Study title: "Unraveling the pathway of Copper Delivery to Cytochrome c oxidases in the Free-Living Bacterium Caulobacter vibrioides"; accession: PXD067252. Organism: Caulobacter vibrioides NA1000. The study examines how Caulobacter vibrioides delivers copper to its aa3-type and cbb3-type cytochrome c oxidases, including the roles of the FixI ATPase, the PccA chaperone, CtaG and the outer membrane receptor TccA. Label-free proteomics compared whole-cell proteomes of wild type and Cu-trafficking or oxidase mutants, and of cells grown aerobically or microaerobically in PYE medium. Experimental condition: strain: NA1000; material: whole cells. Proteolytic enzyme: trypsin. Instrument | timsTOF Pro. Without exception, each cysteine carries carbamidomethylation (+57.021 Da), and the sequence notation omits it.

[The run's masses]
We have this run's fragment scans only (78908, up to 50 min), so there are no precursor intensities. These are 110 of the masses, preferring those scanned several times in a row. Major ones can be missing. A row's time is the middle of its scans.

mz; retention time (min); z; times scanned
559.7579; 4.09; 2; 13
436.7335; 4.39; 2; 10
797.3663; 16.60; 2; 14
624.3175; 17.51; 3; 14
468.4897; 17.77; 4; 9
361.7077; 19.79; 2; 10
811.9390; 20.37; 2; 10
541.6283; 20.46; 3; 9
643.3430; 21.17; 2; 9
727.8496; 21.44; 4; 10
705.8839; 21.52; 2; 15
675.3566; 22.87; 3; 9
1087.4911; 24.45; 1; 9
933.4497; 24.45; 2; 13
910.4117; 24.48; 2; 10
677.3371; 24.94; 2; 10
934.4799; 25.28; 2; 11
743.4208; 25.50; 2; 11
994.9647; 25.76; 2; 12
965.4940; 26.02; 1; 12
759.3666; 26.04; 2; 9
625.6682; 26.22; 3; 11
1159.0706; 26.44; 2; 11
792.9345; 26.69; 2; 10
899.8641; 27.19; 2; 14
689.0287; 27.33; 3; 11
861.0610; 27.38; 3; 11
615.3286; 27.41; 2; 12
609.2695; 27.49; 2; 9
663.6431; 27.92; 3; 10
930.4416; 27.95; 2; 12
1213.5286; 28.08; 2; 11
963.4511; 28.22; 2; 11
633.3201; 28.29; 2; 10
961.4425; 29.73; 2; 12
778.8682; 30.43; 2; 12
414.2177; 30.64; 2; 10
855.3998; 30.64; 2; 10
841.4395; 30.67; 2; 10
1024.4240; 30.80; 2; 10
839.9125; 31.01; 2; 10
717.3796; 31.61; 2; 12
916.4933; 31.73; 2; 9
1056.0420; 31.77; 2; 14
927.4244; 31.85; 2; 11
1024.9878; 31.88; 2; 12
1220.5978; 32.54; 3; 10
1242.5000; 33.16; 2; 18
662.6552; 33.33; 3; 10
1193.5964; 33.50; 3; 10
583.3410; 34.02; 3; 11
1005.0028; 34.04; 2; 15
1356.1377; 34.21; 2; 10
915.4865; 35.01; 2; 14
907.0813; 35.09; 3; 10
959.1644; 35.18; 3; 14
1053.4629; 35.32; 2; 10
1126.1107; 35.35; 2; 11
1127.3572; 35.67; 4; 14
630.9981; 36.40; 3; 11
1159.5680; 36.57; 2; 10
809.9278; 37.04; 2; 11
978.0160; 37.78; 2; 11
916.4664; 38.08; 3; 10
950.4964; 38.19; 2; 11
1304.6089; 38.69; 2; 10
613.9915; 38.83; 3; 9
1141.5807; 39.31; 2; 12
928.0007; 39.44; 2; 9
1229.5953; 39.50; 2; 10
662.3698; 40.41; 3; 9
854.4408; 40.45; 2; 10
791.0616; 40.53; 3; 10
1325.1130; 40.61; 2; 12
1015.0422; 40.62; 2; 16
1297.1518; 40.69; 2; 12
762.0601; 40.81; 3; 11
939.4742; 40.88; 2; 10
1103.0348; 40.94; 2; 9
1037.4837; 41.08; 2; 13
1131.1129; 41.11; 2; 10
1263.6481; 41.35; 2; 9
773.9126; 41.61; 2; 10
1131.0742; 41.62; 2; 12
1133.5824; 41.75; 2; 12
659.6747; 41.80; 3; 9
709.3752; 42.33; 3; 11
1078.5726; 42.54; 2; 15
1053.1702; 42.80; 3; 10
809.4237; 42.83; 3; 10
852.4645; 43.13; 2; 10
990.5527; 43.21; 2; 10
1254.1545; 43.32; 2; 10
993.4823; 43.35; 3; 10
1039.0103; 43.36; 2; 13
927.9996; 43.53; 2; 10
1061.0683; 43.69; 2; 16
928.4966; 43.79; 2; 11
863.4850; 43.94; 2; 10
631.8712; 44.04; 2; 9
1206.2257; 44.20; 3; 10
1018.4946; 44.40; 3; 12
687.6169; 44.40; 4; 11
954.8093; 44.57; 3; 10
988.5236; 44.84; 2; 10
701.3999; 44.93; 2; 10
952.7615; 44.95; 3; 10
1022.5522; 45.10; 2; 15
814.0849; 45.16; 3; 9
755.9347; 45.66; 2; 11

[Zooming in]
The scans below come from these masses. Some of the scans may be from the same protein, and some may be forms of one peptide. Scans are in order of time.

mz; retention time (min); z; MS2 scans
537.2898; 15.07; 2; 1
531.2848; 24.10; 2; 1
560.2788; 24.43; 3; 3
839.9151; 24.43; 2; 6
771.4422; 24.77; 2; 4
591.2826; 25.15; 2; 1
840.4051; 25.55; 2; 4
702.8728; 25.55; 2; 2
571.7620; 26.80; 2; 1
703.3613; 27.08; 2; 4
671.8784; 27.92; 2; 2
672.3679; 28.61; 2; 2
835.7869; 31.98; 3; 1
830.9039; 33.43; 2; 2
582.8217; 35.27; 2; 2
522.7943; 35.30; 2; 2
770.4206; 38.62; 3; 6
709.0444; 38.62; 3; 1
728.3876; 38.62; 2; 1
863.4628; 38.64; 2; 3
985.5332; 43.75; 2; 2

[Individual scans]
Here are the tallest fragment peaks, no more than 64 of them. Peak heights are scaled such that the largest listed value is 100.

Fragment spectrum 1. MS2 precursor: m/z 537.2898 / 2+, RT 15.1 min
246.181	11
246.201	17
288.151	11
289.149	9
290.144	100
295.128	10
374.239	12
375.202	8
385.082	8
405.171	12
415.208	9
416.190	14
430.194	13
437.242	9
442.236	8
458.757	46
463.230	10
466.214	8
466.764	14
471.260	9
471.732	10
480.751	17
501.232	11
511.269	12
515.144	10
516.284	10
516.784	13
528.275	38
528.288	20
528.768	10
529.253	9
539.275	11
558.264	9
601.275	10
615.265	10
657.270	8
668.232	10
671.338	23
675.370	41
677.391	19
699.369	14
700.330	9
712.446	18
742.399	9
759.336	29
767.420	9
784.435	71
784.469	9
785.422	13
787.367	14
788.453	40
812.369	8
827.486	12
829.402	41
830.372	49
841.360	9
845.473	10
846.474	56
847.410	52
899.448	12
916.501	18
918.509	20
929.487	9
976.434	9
Match: LLAGTGRDDR
Estimated confidence: more likely than not
Other contenders: n/a
Protein: ATP synthase gamma chain (atpG, B8H5I1), if the peptide is right
Ion assignments:
290.144,y2
405.171,y3
847.410,y8
480.751,y9++
784.435,b8
899.448,b9
601.275,y5-NH3
759.336,y7-NH3
829.402,y8-H2O
830.372,y8-NH3
528.288,parent-H2O++
528.768,parent-NH3++

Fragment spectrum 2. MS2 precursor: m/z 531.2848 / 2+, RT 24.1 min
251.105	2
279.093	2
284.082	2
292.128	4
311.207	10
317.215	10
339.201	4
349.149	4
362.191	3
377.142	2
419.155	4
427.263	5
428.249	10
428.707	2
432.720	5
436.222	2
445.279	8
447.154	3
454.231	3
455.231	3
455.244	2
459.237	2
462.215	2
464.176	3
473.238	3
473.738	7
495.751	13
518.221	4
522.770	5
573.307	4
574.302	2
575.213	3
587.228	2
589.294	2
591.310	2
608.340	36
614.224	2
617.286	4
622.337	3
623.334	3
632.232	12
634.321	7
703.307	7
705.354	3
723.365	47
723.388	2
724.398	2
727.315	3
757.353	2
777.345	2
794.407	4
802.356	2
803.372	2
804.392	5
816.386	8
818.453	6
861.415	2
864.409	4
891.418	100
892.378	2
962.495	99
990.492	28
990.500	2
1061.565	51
Match: none found

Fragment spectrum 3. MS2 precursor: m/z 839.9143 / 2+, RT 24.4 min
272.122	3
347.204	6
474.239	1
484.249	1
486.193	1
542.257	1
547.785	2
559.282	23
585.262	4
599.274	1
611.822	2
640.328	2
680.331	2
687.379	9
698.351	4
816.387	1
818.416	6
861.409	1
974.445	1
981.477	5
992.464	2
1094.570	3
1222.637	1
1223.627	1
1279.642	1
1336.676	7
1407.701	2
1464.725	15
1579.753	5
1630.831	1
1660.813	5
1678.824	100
Match: VDGAGGQLYMKPDTAR
Estimated confidence: almost certain
Other contenders: n/a
Protein: Chaperone protein ClpB (clpB, Q9A9T4)
Ion assignments:
347.204,y3
559.282,y5
687.379,y6
818.416,y7
981.477,y8
1094.570,y9
547.785,y9++
1222.637,y10
611.822,y10++
1279.642,y11
640.328,y11++
1336.676,y12
1407.701,y13
1464.725,y14
1579.753,y15
272.122,b3
585.262,b7
698.351,b8
861.409,b9
992.464,b10
542.257,y5-NH3
680.331,b8-H2O
974.445,b10-H2O
1678.824,parent

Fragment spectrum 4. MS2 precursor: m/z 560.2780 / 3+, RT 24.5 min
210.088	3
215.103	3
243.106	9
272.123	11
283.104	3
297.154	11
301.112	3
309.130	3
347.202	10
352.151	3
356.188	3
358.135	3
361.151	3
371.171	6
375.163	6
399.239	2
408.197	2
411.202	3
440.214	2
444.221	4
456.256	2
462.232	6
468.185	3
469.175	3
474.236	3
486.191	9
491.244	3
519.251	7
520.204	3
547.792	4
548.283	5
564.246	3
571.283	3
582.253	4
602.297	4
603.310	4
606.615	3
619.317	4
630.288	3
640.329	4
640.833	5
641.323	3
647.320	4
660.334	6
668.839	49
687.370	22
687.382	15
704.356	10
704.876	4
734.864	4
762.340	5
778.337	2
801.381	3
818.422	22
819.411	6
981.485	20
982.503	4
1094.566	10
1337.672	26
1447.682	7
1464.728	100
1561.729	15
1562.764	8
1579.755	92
Same neutral mass as scan 3, in a different charge state and at about the same time. Shared peaks include that scan's y6, y7, y8, y9, y9++, y11++, y14 and y15.
Match: VDGAGGQLYMKPDTAR
Estimated confidence: almost certain
Other contenders: n/a
Protein: Chaperone protein ClpB (clpB, Q9A9T4)
Ion assignments:
347.202,y3
462.232,y4
687.382,y6
818.422,y7
981.485,y8
491.244,y8++
1094.566,y9
547.792,y9++
640.329,y11++
668.839,y12++
704.356,y13++
1464.728,y14
1579.755,y15
215.103,b2
272.123,b3
444.221,y4-H2O
801.381,y7-NH3
603.310,y10-NH3++
660.334,y12-NH3++
1447.682,y14-NH3
1561.729,y15-H2O
301.112,int. DGAG
408.197,int. LYM
640.833,y11++ isotope

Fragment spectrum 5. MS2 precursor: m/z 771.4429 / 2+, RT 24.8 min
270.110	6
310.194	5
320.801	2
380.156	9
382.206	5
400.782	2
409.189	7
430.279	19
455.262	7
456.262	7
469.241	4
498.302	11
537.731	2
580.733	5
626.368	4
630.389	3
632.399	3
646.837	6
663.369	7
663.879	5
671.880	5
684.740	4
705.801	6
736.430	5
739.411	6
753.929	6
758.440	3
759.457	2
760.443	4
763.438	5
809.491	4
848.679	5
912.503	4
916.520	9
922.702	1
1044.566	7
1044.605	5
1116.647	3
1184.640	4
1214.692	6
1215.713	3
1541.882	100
Match: AKQAVQSAQSLALAR
Estimated confidence: almost certain
Other contenders: n/a
Protein: Chaperone protein ClpB (clpB, Q9A9T4)
Ion assignments:
430.279,y4
630.389,y6
758.440,y7
916.520,y9
1044.566,y10
1214.692,y12
671.880,y13++
498.302,b5
626.368,b6
912.503,b9
663.369,y13-NH3++
382.206,b4-NH3
1541.882,parent

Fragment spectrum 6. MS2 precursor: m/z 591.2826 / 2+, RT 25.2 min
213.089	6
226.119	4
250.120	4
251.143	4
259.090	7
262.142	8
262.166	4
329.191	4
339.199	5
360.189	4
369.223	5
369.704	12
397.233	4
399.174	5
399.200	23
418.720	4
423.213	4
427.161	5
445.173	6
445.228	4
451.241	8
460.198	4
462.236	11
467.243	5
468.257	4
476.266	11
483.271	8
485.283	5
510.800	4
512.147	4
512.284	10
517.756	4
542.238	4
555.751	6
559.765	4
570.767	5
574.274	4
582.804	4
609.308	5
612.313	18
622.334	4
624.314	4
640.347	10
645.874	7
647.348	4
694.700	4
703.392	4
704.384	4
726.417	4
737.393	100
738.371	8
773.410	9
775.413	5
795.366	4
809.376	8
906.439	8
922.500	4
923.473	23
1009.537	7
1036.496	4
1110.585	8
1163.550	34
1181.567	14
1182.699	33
Match: EEWPQLHDK
Estimated confidence: almost certain
Other contenders: n/a
Protein: Alpha-methylacyl-CoA racemase (CCNA_01917, A0A0H3C7Q8)
Ion assignments:
262.142,y2
399.200,y3
512.284,y4
640.347,y5
737.393,y6
923.473,y7
462.236,y7++
259.090,b2
445.173,b3
622.334,y5-H2O
360.189,y6-H2O++
906.439,y7-NH3
517.756,y8-H2O++
427.161,b3-H2O
1181.567,parent
476.266,int. PQLH
Likely also present: VKGGAHITGGGLIENPPR (3+, m/z 591.66): y3 369.223, y4 483.271, y5 612.313, y11 1110.585

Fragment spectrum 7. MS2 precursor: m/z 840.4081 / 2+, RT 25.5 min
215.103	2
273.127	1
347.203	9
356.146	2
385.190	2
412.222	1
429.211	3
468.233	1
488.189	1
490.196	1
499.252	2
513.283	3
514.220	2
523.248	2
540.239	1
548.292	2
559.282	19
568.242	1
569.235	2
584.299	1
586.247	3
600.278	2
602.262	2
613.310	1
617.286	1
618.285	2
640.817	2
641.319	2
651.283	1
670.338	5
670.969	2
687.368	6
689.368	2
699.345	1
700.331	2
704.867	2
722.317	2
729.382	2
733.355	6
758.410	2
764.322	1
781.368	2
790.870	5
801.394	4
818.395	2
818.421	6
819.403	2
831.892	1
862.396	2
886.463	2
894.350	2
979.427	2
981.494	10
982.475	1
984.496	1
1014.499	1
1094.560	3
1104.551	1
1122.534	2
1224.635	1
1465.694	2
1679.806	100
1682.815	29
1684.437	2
Relative to scan 3, this peptide measures about 0.99 Da heavier. Shared peaks include scan 3's y3, y5, y6, y7, y8 and y9. Shifted by that mass, divided by the ion's charge: that scan's b7 to 586.247, b9 to 862.396, y11++ to 640.817, y14 to 1465.694.
Match: VDGAGGQ(+0.98)LYMKPDTAR
Estimated confidence: highly likely
Other contenders: n/a
Protein: Chaperone protein ClpB (clpB, Q9A9T4)
Ion assignments:
347.203,y3
559.282,y5
687.368,y6
818.421,y7
981.494,y8
1094.560,y9
640.817,y11++
1465.694,y14
733.355,y14++
790.870,y15++
215.103,b2
586.247,b7
862.396,b9
801.394,y7-NH3
568.242,b7-H2O
831.892,parent-NH3++
1679.806,parent
641.319,y11++ isotope

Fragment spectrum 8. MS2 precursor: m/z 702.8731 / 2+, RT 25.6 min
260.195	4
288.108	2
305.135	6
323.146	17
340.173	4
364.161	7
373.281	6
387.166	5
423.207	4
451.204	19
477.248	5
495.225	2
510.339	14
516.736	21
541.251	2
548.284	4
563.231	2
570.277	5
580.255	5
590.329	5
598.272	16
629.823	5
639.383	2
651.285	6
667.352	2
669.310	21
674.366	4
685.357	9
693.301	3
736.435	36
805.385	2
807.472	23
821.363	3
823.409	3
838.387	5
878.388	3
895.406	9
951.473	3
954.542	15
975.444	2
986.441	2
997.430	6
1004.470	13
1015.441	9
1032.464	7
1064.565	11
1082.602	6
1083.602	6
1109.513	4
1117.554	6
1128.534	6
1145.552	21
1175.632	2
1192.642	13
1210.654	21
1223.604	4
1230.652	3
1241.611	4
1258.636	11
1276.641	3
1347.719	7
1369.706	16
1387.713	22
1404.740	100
Match: GHQQFAPEHILK
Estimated confidence: almost certain
Other contenders: n/a
Protein: Chaperone protein ClpB (clpB, Q9A9T4)
Ion assignments:
260.195,y2
373.281,y3
510.339,y4
639.383,y5
736.435,y6
807.472,y7
954.542,y8
1082.602,y9
1210.654,y10
1347.719,y11
674.366,y11++
323.146,b3
451.204,b4
598.272,b5
669.310,b6
895.406,b8
1032.464,b9
516.736,b9++
1145.552,b10
1258.636,b11
629.823,b11++
1192.642,y10-H2O
305.135,b3-H2O
878.388,b8-NH3
1015.441,b9-NH3
1128.534,b10-NH3
1241.611,b11-NH3
423.207,a4
570.277,a5
1004.470,a9
1117.554,a10
1404.740,parent
364.161,int. PEH
477.248,int. PEHI
541.251,int. HQQF
590.329,int. PEHIL
1083.602,y9 isotope

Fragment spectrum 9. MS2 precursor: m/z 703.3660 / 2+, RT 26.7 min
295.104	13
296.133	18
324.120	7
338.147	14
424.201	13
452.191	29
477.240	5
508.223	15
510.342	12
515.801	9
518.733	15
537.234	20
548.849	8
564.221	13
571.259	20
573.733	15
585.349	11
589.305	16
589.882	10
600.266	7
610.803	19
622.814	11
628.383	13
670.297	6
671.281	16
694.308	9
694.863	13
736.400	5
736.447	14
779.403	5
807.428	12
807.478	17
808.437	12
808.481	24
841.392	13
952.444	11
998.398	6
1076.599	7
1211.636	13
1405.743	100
Match: GHQQ(+0.98)FAPEHILK
Estimated confidence: about even
Other contenders: GHQ(+0.98)QFAPEHILK (less likely)
The fragments leave the site open.
Protein: Chaperone protein ClpB (clpB, Q9A9T4), if the peptide is right
Ion assignments, taking the likeliest candidate:
510.342,y4
736.447,y6
807.478,y7
1211.636,y10
452.191,b4
670.297,b6
508.223,b9-H2O++
694.863,parent-NH3++

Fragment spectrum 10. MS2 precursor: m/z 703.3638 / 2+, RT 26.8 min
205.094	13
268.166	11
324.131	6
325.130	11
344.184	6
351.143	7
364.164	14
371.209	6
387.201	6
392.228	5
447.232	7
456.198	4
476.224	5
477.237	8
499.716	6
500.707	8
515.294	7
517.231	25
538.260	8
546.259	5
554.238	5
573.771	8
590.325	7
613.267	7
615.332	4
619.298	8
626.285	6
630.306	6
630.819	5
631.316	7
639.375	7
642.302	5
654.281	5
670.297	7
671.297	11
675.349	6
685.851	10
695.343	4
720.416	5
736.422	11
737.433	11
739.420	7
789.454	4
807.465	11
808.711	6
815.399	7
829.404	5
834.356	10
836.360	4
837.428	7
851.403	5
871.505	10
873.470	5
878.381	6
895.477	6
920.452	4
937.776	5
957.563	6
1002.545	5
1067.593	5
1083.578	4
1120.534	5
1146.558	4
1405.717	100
Relative to scan 8, the neutral mass is about 0.98 Da heavier. Recurring here: that scan's y5, y6 and y7. Moved by the same mass, divided by the ion's charge: scan 8's b3 to 324.131, b6 to 670.297, b9++ to 517.231, b11++ to 630.306.
Match: GHQ(+0.98)QFAPEHILK
Estimated confidence: about even
Other contenders: GHQQ(+0.98)FAPEHILK (less likely)
The fragments leave the site open.
Protein: Chaperone protein ClpB (clpB, Q9A9T4)
Ion assignments, taking the likeliest candidate:
639.375,y5
736.422,y6
807.465,y7
324.131,b3
670.297,b6
517.231,b9++
573.771,b10++
630.306,b11++
789.454,y7-H2O
878.381,b8-H2O
642.302,a6
1405.717,parent

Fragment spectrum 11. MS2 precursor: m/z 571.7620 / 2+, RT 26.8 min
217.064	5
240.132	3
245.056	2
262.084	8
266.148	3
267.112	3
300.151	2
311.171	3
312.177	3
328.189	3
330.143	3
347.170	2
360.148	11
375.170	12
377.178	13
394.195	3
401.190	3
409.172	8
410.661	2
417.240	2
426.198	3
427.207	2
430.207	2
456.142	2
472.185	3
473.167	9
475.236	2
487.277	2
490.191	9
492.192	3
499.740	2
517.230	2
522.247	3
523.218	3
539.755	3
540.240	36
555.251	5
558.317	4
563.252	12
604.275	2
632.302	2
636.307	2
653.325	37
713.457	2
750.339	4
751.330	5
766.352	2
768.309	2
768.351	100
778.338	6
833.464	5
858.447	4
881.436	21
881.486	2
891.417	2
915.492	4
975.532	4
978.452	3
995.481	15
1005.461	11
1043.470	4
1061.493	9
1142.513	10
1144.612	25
Match: M(+15.99)NIDLYSDR
Estimated confidence: almost certain
Other contenders: n/a
Protein: Chaperone protein ClpB (clpB, Q9A9T4)
Ion assignments:
377.178,y3
540.240,y4
653.325,y5
768.351,y6
881.436,y7
995.481,y8
262.084,b2
375.170,b3
490.191,b4
766.352,b6
360.148,y3-NH3
523.218,y4-NH3
750.339,y6-H2O
751.330,y6-NH3
978.452,y8-NH3
245.056,b2-NH3
311.171,b3-CH4SO
426.198,b4-CH4SO
472.185,b4-H2O
473.167,b4-NH3
347.170,a3
563.252,parent-NH3++
1142.513,parent

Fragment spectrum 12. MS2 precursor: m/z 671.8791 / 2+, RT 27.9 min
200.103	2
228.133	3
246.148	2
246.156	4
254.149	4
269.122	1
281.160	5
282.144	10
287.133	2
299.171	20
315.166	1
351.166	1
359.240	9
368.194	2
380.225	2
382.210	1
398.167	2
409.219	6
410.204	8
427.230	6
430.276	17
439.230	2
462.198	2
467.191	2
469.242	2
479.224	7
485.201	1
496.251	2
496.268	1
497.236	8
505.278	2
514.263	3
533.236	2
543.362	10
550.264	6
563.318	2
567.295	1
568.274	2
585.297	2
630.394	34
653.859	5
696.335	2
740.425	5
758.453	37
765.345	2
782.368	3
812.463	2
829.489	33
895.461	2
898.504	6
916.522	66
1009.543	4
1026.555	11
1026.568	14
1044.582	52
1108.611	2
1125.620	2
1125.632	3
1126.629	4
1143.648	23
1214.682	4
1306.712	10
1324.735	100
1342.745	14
Relative to scan 5, the neutral mass is about 199.13 Da lighter. Recurring here: that scan's y4, y6, y7, y9, y10 and y12. Moved by the same mass: that scan's b5 to 299.171 (b3 here), b6 to 427.230 (b4 here).
Match: QAVQSAQSLALAR
Estimated confidence: almost certain
Other contenders: n/a
Protein: Chaperone protein ClpB (clpB, Q9A9T4)
Ion assignments:
246.156,y2
359.240,y3
430.276,y4
543.362,y5
630.394,y6
758.453,y7
829.489,y8
916.522,y9
1044.582,y10
1143.648,y11
1214.682,y12
200.103,b2
299.171,b3
427.230,b4
514.263,b5
585.297,b6
812.463,y8-NH3
898.504,y9-H2O
1026.568,y10-H2O
1125.632,y11-H2O
1126.629,y11-NH3
563.318,y11-H2O++
281.160,b3-H2O
282.144,b3-NH3
409.219,b4-H2O
410.204,b4-NH3
496.251,b5-H2O
497.236,b5-NH3
567.295,b6-H2O
568.274,b6-NH3
696.335,b7-NH3
895.461,b9-H2O
1342.745,parent
228.133,int. VQ
269.122,int. QSA-H2O
287.133,int. QSA
315.166,int. VQS

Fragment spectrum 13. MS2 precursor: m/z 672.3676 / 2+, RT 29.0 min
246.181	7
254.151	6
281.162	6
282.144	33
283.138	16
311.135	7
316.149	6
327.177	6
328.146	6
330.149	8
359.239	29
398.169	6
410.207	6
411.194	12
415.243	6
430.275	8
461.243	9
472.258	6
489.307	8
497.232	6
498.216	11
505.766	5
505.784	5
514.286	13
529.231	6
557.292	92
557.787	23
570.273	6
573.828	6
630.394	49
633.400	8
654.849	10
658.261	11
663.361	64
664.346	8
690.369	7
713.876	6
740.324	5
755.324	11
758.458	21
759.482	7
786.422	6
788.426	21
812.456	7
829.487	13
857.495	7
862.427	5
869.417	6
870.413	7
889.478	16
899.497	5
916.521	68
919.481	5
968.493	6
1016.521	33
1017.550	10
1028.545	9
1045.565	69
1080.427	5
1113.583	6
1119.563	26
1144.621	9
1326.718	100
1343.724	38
Relative to scan 12, this peptide measures about 0.98 Da heavier. Shared peaks include that scan's y3, y4, y6, y7, y8 and y9. Moved by the same mass: scan 12's y10 to 1045.565, y11 to 1144.621.
Match: QAVQ(+0.98)SAQSLALAR
Estimated confidence: almost certain
Other contenders: n/a
Protein: Chaperone protein ClpB (clpB, Q9A9T4)
Ion assignments:
359.239,y3
430.275,y4
630.394,y6
758.458,y7
829.487,y8
415.243,y8++
916.521,y9
1045.565,y10
1144.621,y11
812.456,y8-NH3
899.497,y9-NH3
1028.545,y10-NH3
514.286,y10-H2O++
281.162,b3-H2O
282.144,b3-NH3
410.207,b4-H2O
411.194,b4-NH3
497.232,b5-H2O
498.216,b5-NH3
663.361,parent-H2O++
1343.724,parent
316.149,int. VQ(+0.98)S

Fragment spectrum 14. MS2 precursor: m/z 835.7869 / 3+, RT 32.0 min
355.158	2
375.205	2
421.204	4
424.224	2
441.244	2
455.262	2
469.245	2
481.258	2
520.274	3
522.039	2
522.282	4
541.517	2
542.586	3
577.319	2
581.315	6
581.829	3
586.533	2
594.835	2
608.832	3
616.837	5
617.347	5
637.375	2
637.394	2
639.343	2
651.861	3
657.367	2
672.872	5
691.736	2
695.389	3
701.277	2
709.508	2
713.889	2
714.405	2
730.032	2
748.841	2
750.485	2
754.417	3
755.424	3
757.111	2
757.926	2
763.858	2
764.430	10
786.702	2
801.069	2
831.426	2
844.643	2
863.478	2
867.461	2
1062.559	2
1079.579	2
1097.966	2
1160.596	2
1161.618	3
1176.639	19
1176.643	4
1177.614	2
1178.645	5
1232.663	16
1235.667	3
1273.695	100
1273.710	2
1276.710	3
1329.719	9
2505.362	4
Match: ATQPAPPKAEAVAPPPEVPANPSIR
Estimated confidence: highly likely
Other contenders: n/a
Protein: Uncharacterized protein (CCNA_01581, A0A0H3C8B7)
Ion assignments:
657.367,y6
754.417,y7
1079.579,y10
1176.639,y11
1273.695,y12
672.872,y13++
757.926,y15++
469.245,b5
1062.559,b11
1161.618,b12
581.315,b12++
1232.663,b13
616.837,b13++
1329.719,b14
713.889,b15++
455.262,y4-NH3
867.461,b18-H2O++
441.244,a5
2505.362,parent
520.274,int. PPPEV

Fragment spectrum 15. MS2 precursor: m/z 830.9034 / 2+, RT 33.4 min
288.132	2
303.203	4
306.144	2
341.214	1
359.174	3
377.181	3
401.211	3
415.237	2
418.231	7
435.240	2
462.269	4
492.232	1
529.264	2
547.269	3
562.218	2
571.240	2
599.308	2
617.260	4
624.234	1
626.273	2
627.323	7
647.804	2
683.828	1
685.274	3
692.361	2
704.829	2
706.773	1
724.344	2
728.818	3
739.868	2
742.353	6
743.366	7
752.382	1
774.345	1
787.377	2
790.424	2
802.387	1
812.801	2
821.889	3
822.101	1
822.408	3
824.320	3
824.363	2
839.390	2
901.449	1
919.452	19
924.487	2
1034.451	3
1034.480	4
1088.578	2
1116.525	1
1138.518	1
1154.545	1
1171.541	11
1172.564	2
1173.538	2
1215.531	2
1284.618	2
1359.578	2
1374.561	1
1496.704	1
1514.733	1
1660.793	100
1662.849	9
Match: GFTALHDPAGFEN(+0.98)GVK
Estimated confidence: almost certain
Other contenders: n/a
Protein: Carboxymethylenebutenolidase (CCNA_00511, A0A0H3C611)
Ion assignments:
303.203,y3
418.231,y4
547.269,y5
822.408,y8
919.452,y9
1034.480,y10
1171.541,y11
1284.618,y12
802.387,y15++
306.144,b3
377.181,b4
627.323,b6
742.353,b7
529.264,y5-H2O
901.449,y9-H2O
288.132,b3-H2O
359.174,b4-H2O
724.344,b7-H2O
821.889,parent-H2O++
1660.793,parent
617.260,int. PAGFEN(+0.98)

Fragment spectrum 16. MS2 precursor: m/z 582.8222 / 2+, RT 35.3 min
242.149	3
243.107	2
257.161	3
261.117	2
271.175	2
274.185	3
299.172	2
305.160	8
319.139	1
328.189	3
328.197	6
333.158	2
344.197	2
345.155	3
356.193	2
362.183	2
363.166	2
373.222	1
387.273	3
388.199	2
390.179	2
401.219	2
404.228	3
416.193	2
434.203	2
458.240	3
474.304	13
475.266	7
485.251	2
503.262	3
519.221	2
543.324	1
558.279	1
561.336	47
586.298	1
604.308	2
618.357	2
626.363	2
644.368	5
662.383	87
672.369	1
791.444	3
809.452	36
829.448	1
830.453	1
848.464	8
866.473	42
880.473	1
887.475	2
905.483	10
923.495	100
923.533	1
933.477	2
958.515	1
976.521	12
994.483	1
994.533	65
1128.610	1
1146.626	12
Match: GLAGGFTSSIVR
Estimated confidence: almost certain
Other contenders: n/a
Protein: ATP synthase gamma chain (atpG, B8H5I1)
Ion assignments:
274.185,y2
387.273,y3
474.304,y4
561.336,y5
662.383,y6
809.452,y7
866.473,y8
923.495,y9
994.533,y10
242.149,b3
299.172,b4
356.193,b5
503.262,b6
604.308,b7
257.161,y2-NH3
543.324,y5-H2O
644.368,y6-H2O
791.444,y7-H2O
848.464,y8-H2O
905.483,y9-H2O
976.521,y10-H2O
485.251,b6-H2O
586.298,b7-H2O
271.175,a4
328.197,a5
475.266,a6
333.158,int. AGGF
363.166,int. GGFT

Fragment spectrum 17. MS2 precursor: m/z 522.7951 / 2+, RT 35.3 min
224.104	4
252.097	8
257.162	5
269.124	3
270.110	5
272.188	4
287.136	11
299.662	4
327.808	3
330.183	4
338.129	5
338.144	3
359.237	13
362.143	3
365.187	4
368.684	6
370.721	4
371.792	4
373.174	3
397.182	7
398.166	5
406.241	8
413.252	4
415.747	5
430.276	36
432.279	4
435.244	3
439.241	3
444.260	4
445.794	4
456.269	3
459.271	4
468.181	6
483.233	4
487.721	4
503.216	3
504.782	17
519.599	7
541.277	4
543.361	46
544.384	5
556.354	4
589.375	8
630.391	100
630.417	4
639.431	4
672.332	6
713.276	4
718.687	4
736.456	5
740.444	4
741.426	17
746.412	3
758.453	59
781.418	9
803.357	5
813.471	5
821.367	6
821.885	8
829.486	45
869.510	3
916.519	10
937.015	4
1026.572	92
Compared with scan 12, the neutral mass is about 298.17 Da lighter. Shared peaks include that scan's y3, y4, y5, y6, y7, y8 and y9. Moved by the same mass: that scan's b6 to 287.136 (b3 here).
Match: QSAQSLALAR
Estimated confidence: almost certain
Other contenders: n/a
Protein: Chaperone protein ClpB (clpB, Q9A9T4)
Ion assignments:
359.237,y3
430.276,y4
543.361,y5
630.391,y6
758.453,y7
829.486,y8
916.519,y9
287.136,b3
413.252,y4-NH3
740.444,y7-H2O
741.426,y7-NH3
370.721,y7-H2O++
406.241,y8-H2O++
269.124,b3-H2O
270.110,b3-NH3
397.182,b4-H2O
398.166,b4-NH3
781.418,b8-H2O

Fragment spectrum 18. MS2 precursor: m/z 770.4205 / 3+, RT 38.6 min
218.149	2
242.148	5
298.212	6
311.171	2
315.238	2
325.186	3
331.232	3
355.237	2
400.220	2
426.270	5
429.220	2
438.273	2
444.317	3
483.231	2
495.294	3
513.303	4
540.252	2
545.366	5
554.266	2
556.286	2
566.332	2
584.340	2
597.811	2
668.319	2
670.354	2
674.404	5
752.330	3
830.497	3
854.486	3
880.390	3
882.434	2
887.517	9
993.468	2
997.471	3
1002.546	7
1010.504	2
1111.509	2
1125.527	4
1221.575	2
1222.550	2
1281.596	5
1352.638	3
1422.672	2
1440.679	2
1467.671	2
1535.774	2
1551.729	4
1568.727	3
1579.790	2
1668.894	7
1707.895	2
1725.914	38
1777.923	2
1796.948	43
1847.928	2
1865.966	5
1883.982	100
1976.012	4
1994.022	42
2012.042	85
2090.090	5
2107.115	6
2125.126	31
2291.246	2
Match: ALIQSAGGRPDQLDGGVETLLAK
Estimated confidence: almost certain
Other contenders: n/a
Protein: Chaperone protein ClpB (clpB, Q9A9T4)
Ion assignments:
218.149,y2
331.232,y3
444.317,y4
545.366,y5
674.404,y6
830.497,y8
887.517,y9
1002.546,y10
1668.894,y16
1725.914,y17
1796.948,y18
1883.982,y19
2012.042,y20
2125.126,y21
298.212,b3
426.270,b4
513.303,b5
584.340,b6
854.486,b9
597.811,b12++
1707.895,y17-H2O
1994.022,y20-H2O
2107.115,y21-H2O
495.294,b5-H2O
566.332,b6-H2O
1847.928,b19-H2O
242.148,int. IQ
355.237,int. LIQ
400.220,int. IQSA

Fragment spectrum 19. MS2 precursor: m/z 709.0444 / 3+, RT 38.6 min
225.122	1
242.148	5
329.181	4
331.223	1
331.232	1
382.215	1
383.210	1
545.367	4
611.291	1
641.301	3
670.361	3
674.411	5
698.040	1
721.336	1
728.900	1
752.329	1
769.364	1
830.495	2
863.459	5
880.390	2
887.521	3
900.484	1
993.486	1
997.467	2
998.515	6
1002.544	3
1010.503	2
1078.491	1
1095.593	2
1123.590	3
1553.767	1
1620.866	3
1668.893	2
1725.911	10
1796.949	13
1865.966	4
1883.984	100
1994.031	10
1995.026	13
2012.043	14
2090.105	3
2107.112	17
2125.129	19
Compared with scan 18, this peptide measures about 184.13 Da lighter. The peaks in common include that scan's y8, y9, y10, y16, y17, y18, y19 and y20. Moved by the same mass: scan 18's b4 to 242.148 (b2 here), b5 to 329.181 (b3 here), b9 to 670.361 (b7 here).
Match: IQSAGGRPDQLDGGVETLLAK
Estimated confidence: almost certain
Other contenders: n/a
Protein: Chaperone protein ClpB (clpB, Q9A9T4)
Ion assignments:
331.232,y3
545.367,y5
674.411,y6
830.495,y8
887.521,y9
1002.544,y10
1668.893,y16
1725.911,y17
863.459,y17++
1796.949,y18
1883.984,y19
2012.043,y20
242.148,b2
329.181,b3
670.361,b7
1010.503,b10
1123.590,b11
1865.966,y19-H2O
1994.031,y20-H2O
1995.026,y20-NH3
225.122,b2-NH3
382.215,b4-H2O
993.486,b10-NH3
611.291,b12-NH3++
1095.593,a11
2125.129,parent

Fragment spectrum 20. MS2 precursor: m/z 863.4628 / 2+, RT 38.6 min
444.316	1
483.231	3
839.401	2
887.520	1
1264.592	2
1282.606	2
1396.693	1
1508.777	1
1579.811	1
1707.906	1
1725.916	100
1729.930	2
Match: GGRPDQLDGGVETLLAK
Estimated confidence: highly likely
Other contenders: n/a
Protein: Chaperone protein ClpB (clpB, Q9A9T4)
Ion assignments:
444.316,y4
887.520,y9
483.231,b5
839.401,b8
1282.606,b13
1508.777,b15
1579.811,b16
1264.592,b13-H2O
1725.916,parent

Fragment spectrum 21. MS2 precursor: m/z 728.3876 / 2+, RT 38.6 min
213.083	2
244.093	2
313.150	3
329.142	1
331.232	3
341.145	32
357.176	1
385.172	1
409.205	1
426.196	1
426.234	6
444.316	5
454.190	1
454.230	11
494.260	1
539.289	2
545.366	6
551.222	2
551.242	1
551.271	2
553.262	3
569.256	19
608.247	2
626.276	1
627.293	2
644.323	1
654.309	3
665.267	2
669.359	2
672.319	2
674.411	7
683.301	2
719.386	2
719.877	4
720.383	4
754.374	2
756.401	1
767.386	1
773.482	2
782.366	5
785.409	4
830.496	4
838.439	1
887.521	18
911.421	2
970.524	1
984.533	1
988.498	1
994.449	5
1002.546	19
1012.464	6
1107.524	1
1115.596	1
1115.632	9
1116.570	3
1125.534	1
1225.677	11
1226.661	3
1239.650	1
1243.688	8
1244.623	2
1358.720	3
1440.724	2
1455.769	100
Against scan 20, this peptide measures about 270.15 Da lighter. Shared peaks include that scan's y4 and y9. Shifted by that mass: that scan's b8 to 569.256 (b5 here), b13 to 1012.464 (b10 here).
Match: PDQLDGGVETLLAK
Estimated confidence: almost certain
Other contenders: n/a
Protein: Chaperone protein ClpB (clpB, Q9A9T4)
Ion assignments:
331.232,y3
444.316,y4
545.366,y5
674.411,y6
773.482,y7
830.496,y8
887.521,y9
1002.546,y10
1115.632,y11
1243.688,y12
1358.720,y13
341.145,b3
454.230,b4
569.256,b5
626.276,b6
683.301,b7
782.366,b8
911.421,b9
1012.464,b10
1125.534,b11
984.533,y10-H2O
1225.677,y12-H2O
1226.661,y12-NH3
551.242,b5-H2O
994.449,b10-H2O
1107.524,b11-H2O
313.150,a3
426.234,a4
754.374,a8
719.386,parent-H2O++
719.877,parent-NH3++
1455.769,parent
244.093,int. DQ
357.176,int. DQL
720.383,parent-NH3++ isotope

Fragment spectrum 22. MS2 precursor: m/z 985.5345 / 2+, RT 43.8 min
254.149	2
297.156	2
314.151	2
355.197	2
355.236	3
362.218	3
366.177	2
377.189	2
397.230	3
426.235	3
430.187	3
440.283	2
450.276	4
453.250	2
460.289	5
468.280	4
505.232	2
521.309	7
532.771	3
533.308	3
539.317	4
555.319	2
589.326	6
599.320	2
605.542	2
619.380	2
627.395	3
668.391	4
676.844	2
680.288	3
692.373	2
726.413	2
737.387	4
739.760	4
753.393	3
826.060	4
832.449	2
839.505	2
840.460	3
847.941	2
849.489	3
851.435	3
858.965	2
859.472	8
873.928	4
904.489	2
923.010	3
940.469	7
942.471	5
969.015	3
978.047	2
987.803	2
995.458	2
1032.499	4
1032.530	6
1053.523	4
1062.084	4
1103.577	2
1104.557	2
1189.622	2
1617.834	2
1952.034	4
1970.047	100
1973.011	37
Match: GPVTIANTLAGDSLAEIATR
Estimated confidence: highly likely
Other contenders: n/a
Protein: Alpha/beta hydrolase family protein (CCNA_02851, A0A0H3CD92)
Ion assignments:
460.289,y4
589.326,y5
1032.530,y10
1103.577,y11
858.965,y17++
254.149,b3
355.197,b4
468.280,b5
539.317,b6
450.276,b5-H2O
521.309,b6-H2O
737.387,b8-NH3
849.489,b9-H2O
440.283,a5
1970.047,parent

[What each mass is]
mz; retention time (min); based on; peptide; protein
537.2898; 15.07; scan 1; LLAGTGRDDR (uncertain); atpG, if the peptide is right
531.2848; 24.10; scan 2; unassigned; -
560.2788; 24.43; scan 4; VDGAGGQLYMKPDTAR; clpB
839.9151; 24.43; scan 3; VDGAGGQLYMKPDTAR; clpB
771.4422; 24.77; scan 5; AKQAVQSAQSLALAR; clpB
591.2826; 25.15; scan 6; EEWPQLHDK; Alpha-methylacyl-CoA racemase (A0A0H3C7Q8)
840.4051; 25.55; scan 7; VDGAGGQ(+0.98)LYMKPDTAR; clpB
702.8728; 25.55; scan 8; GHQQFAPEHILK; clpB
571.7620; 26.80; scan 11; M(+15.99)NIDLYSDR; clpB
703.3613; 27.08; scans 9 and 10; GHQ(+0.98)QFAPEHILK (site uncertain); clpB
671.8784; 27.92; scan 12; QAVQSAQSLALAR; clpB
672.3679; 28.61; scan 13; QAVQ(+0.98)SAQSLALAR; clpB
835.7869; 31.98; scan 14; ATQPAPPKAEAVAPPPEVPANPSIR; Uncharacterized protein (A0A0H3C8B7)
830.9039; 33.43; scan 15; GFTALHDPAGFEN(+0.98)GVK; Carboxymethylenebutenolidase (A0A0H3C611)
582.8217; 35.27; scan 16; GLAGGFTSSIVR; atpG
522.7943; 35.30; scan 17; QSAQSLALAR; clpB
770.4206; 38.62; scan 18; ALIQSAGGRPDQLDGGVETLLAK; clpB
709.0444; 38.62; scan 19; IQSAGGRPDQLDGGVETLLAK; clpB
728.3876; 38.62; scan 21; PDQLDGGVETLLAK; clpB
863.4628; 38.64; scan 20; GGRPDQLDGGVETLLAK; clpB
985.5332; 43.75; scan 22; GPVTIANTLAGDSLAEIATR; Alpha/beta hydrolase family protein (A0A0H3CD92)

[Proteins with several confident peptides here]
- Scans 3, 4, 5, 7, 8, 10, 11, 12, 13, 17, 18, 19, 20 and 21: 10 peptides of Chaperone protein ClpB (clpB, Q9A9T4). These scans cover residues 1-36, 48-70 and 74-89 of its 859 residues. Scan 9 may belong here too.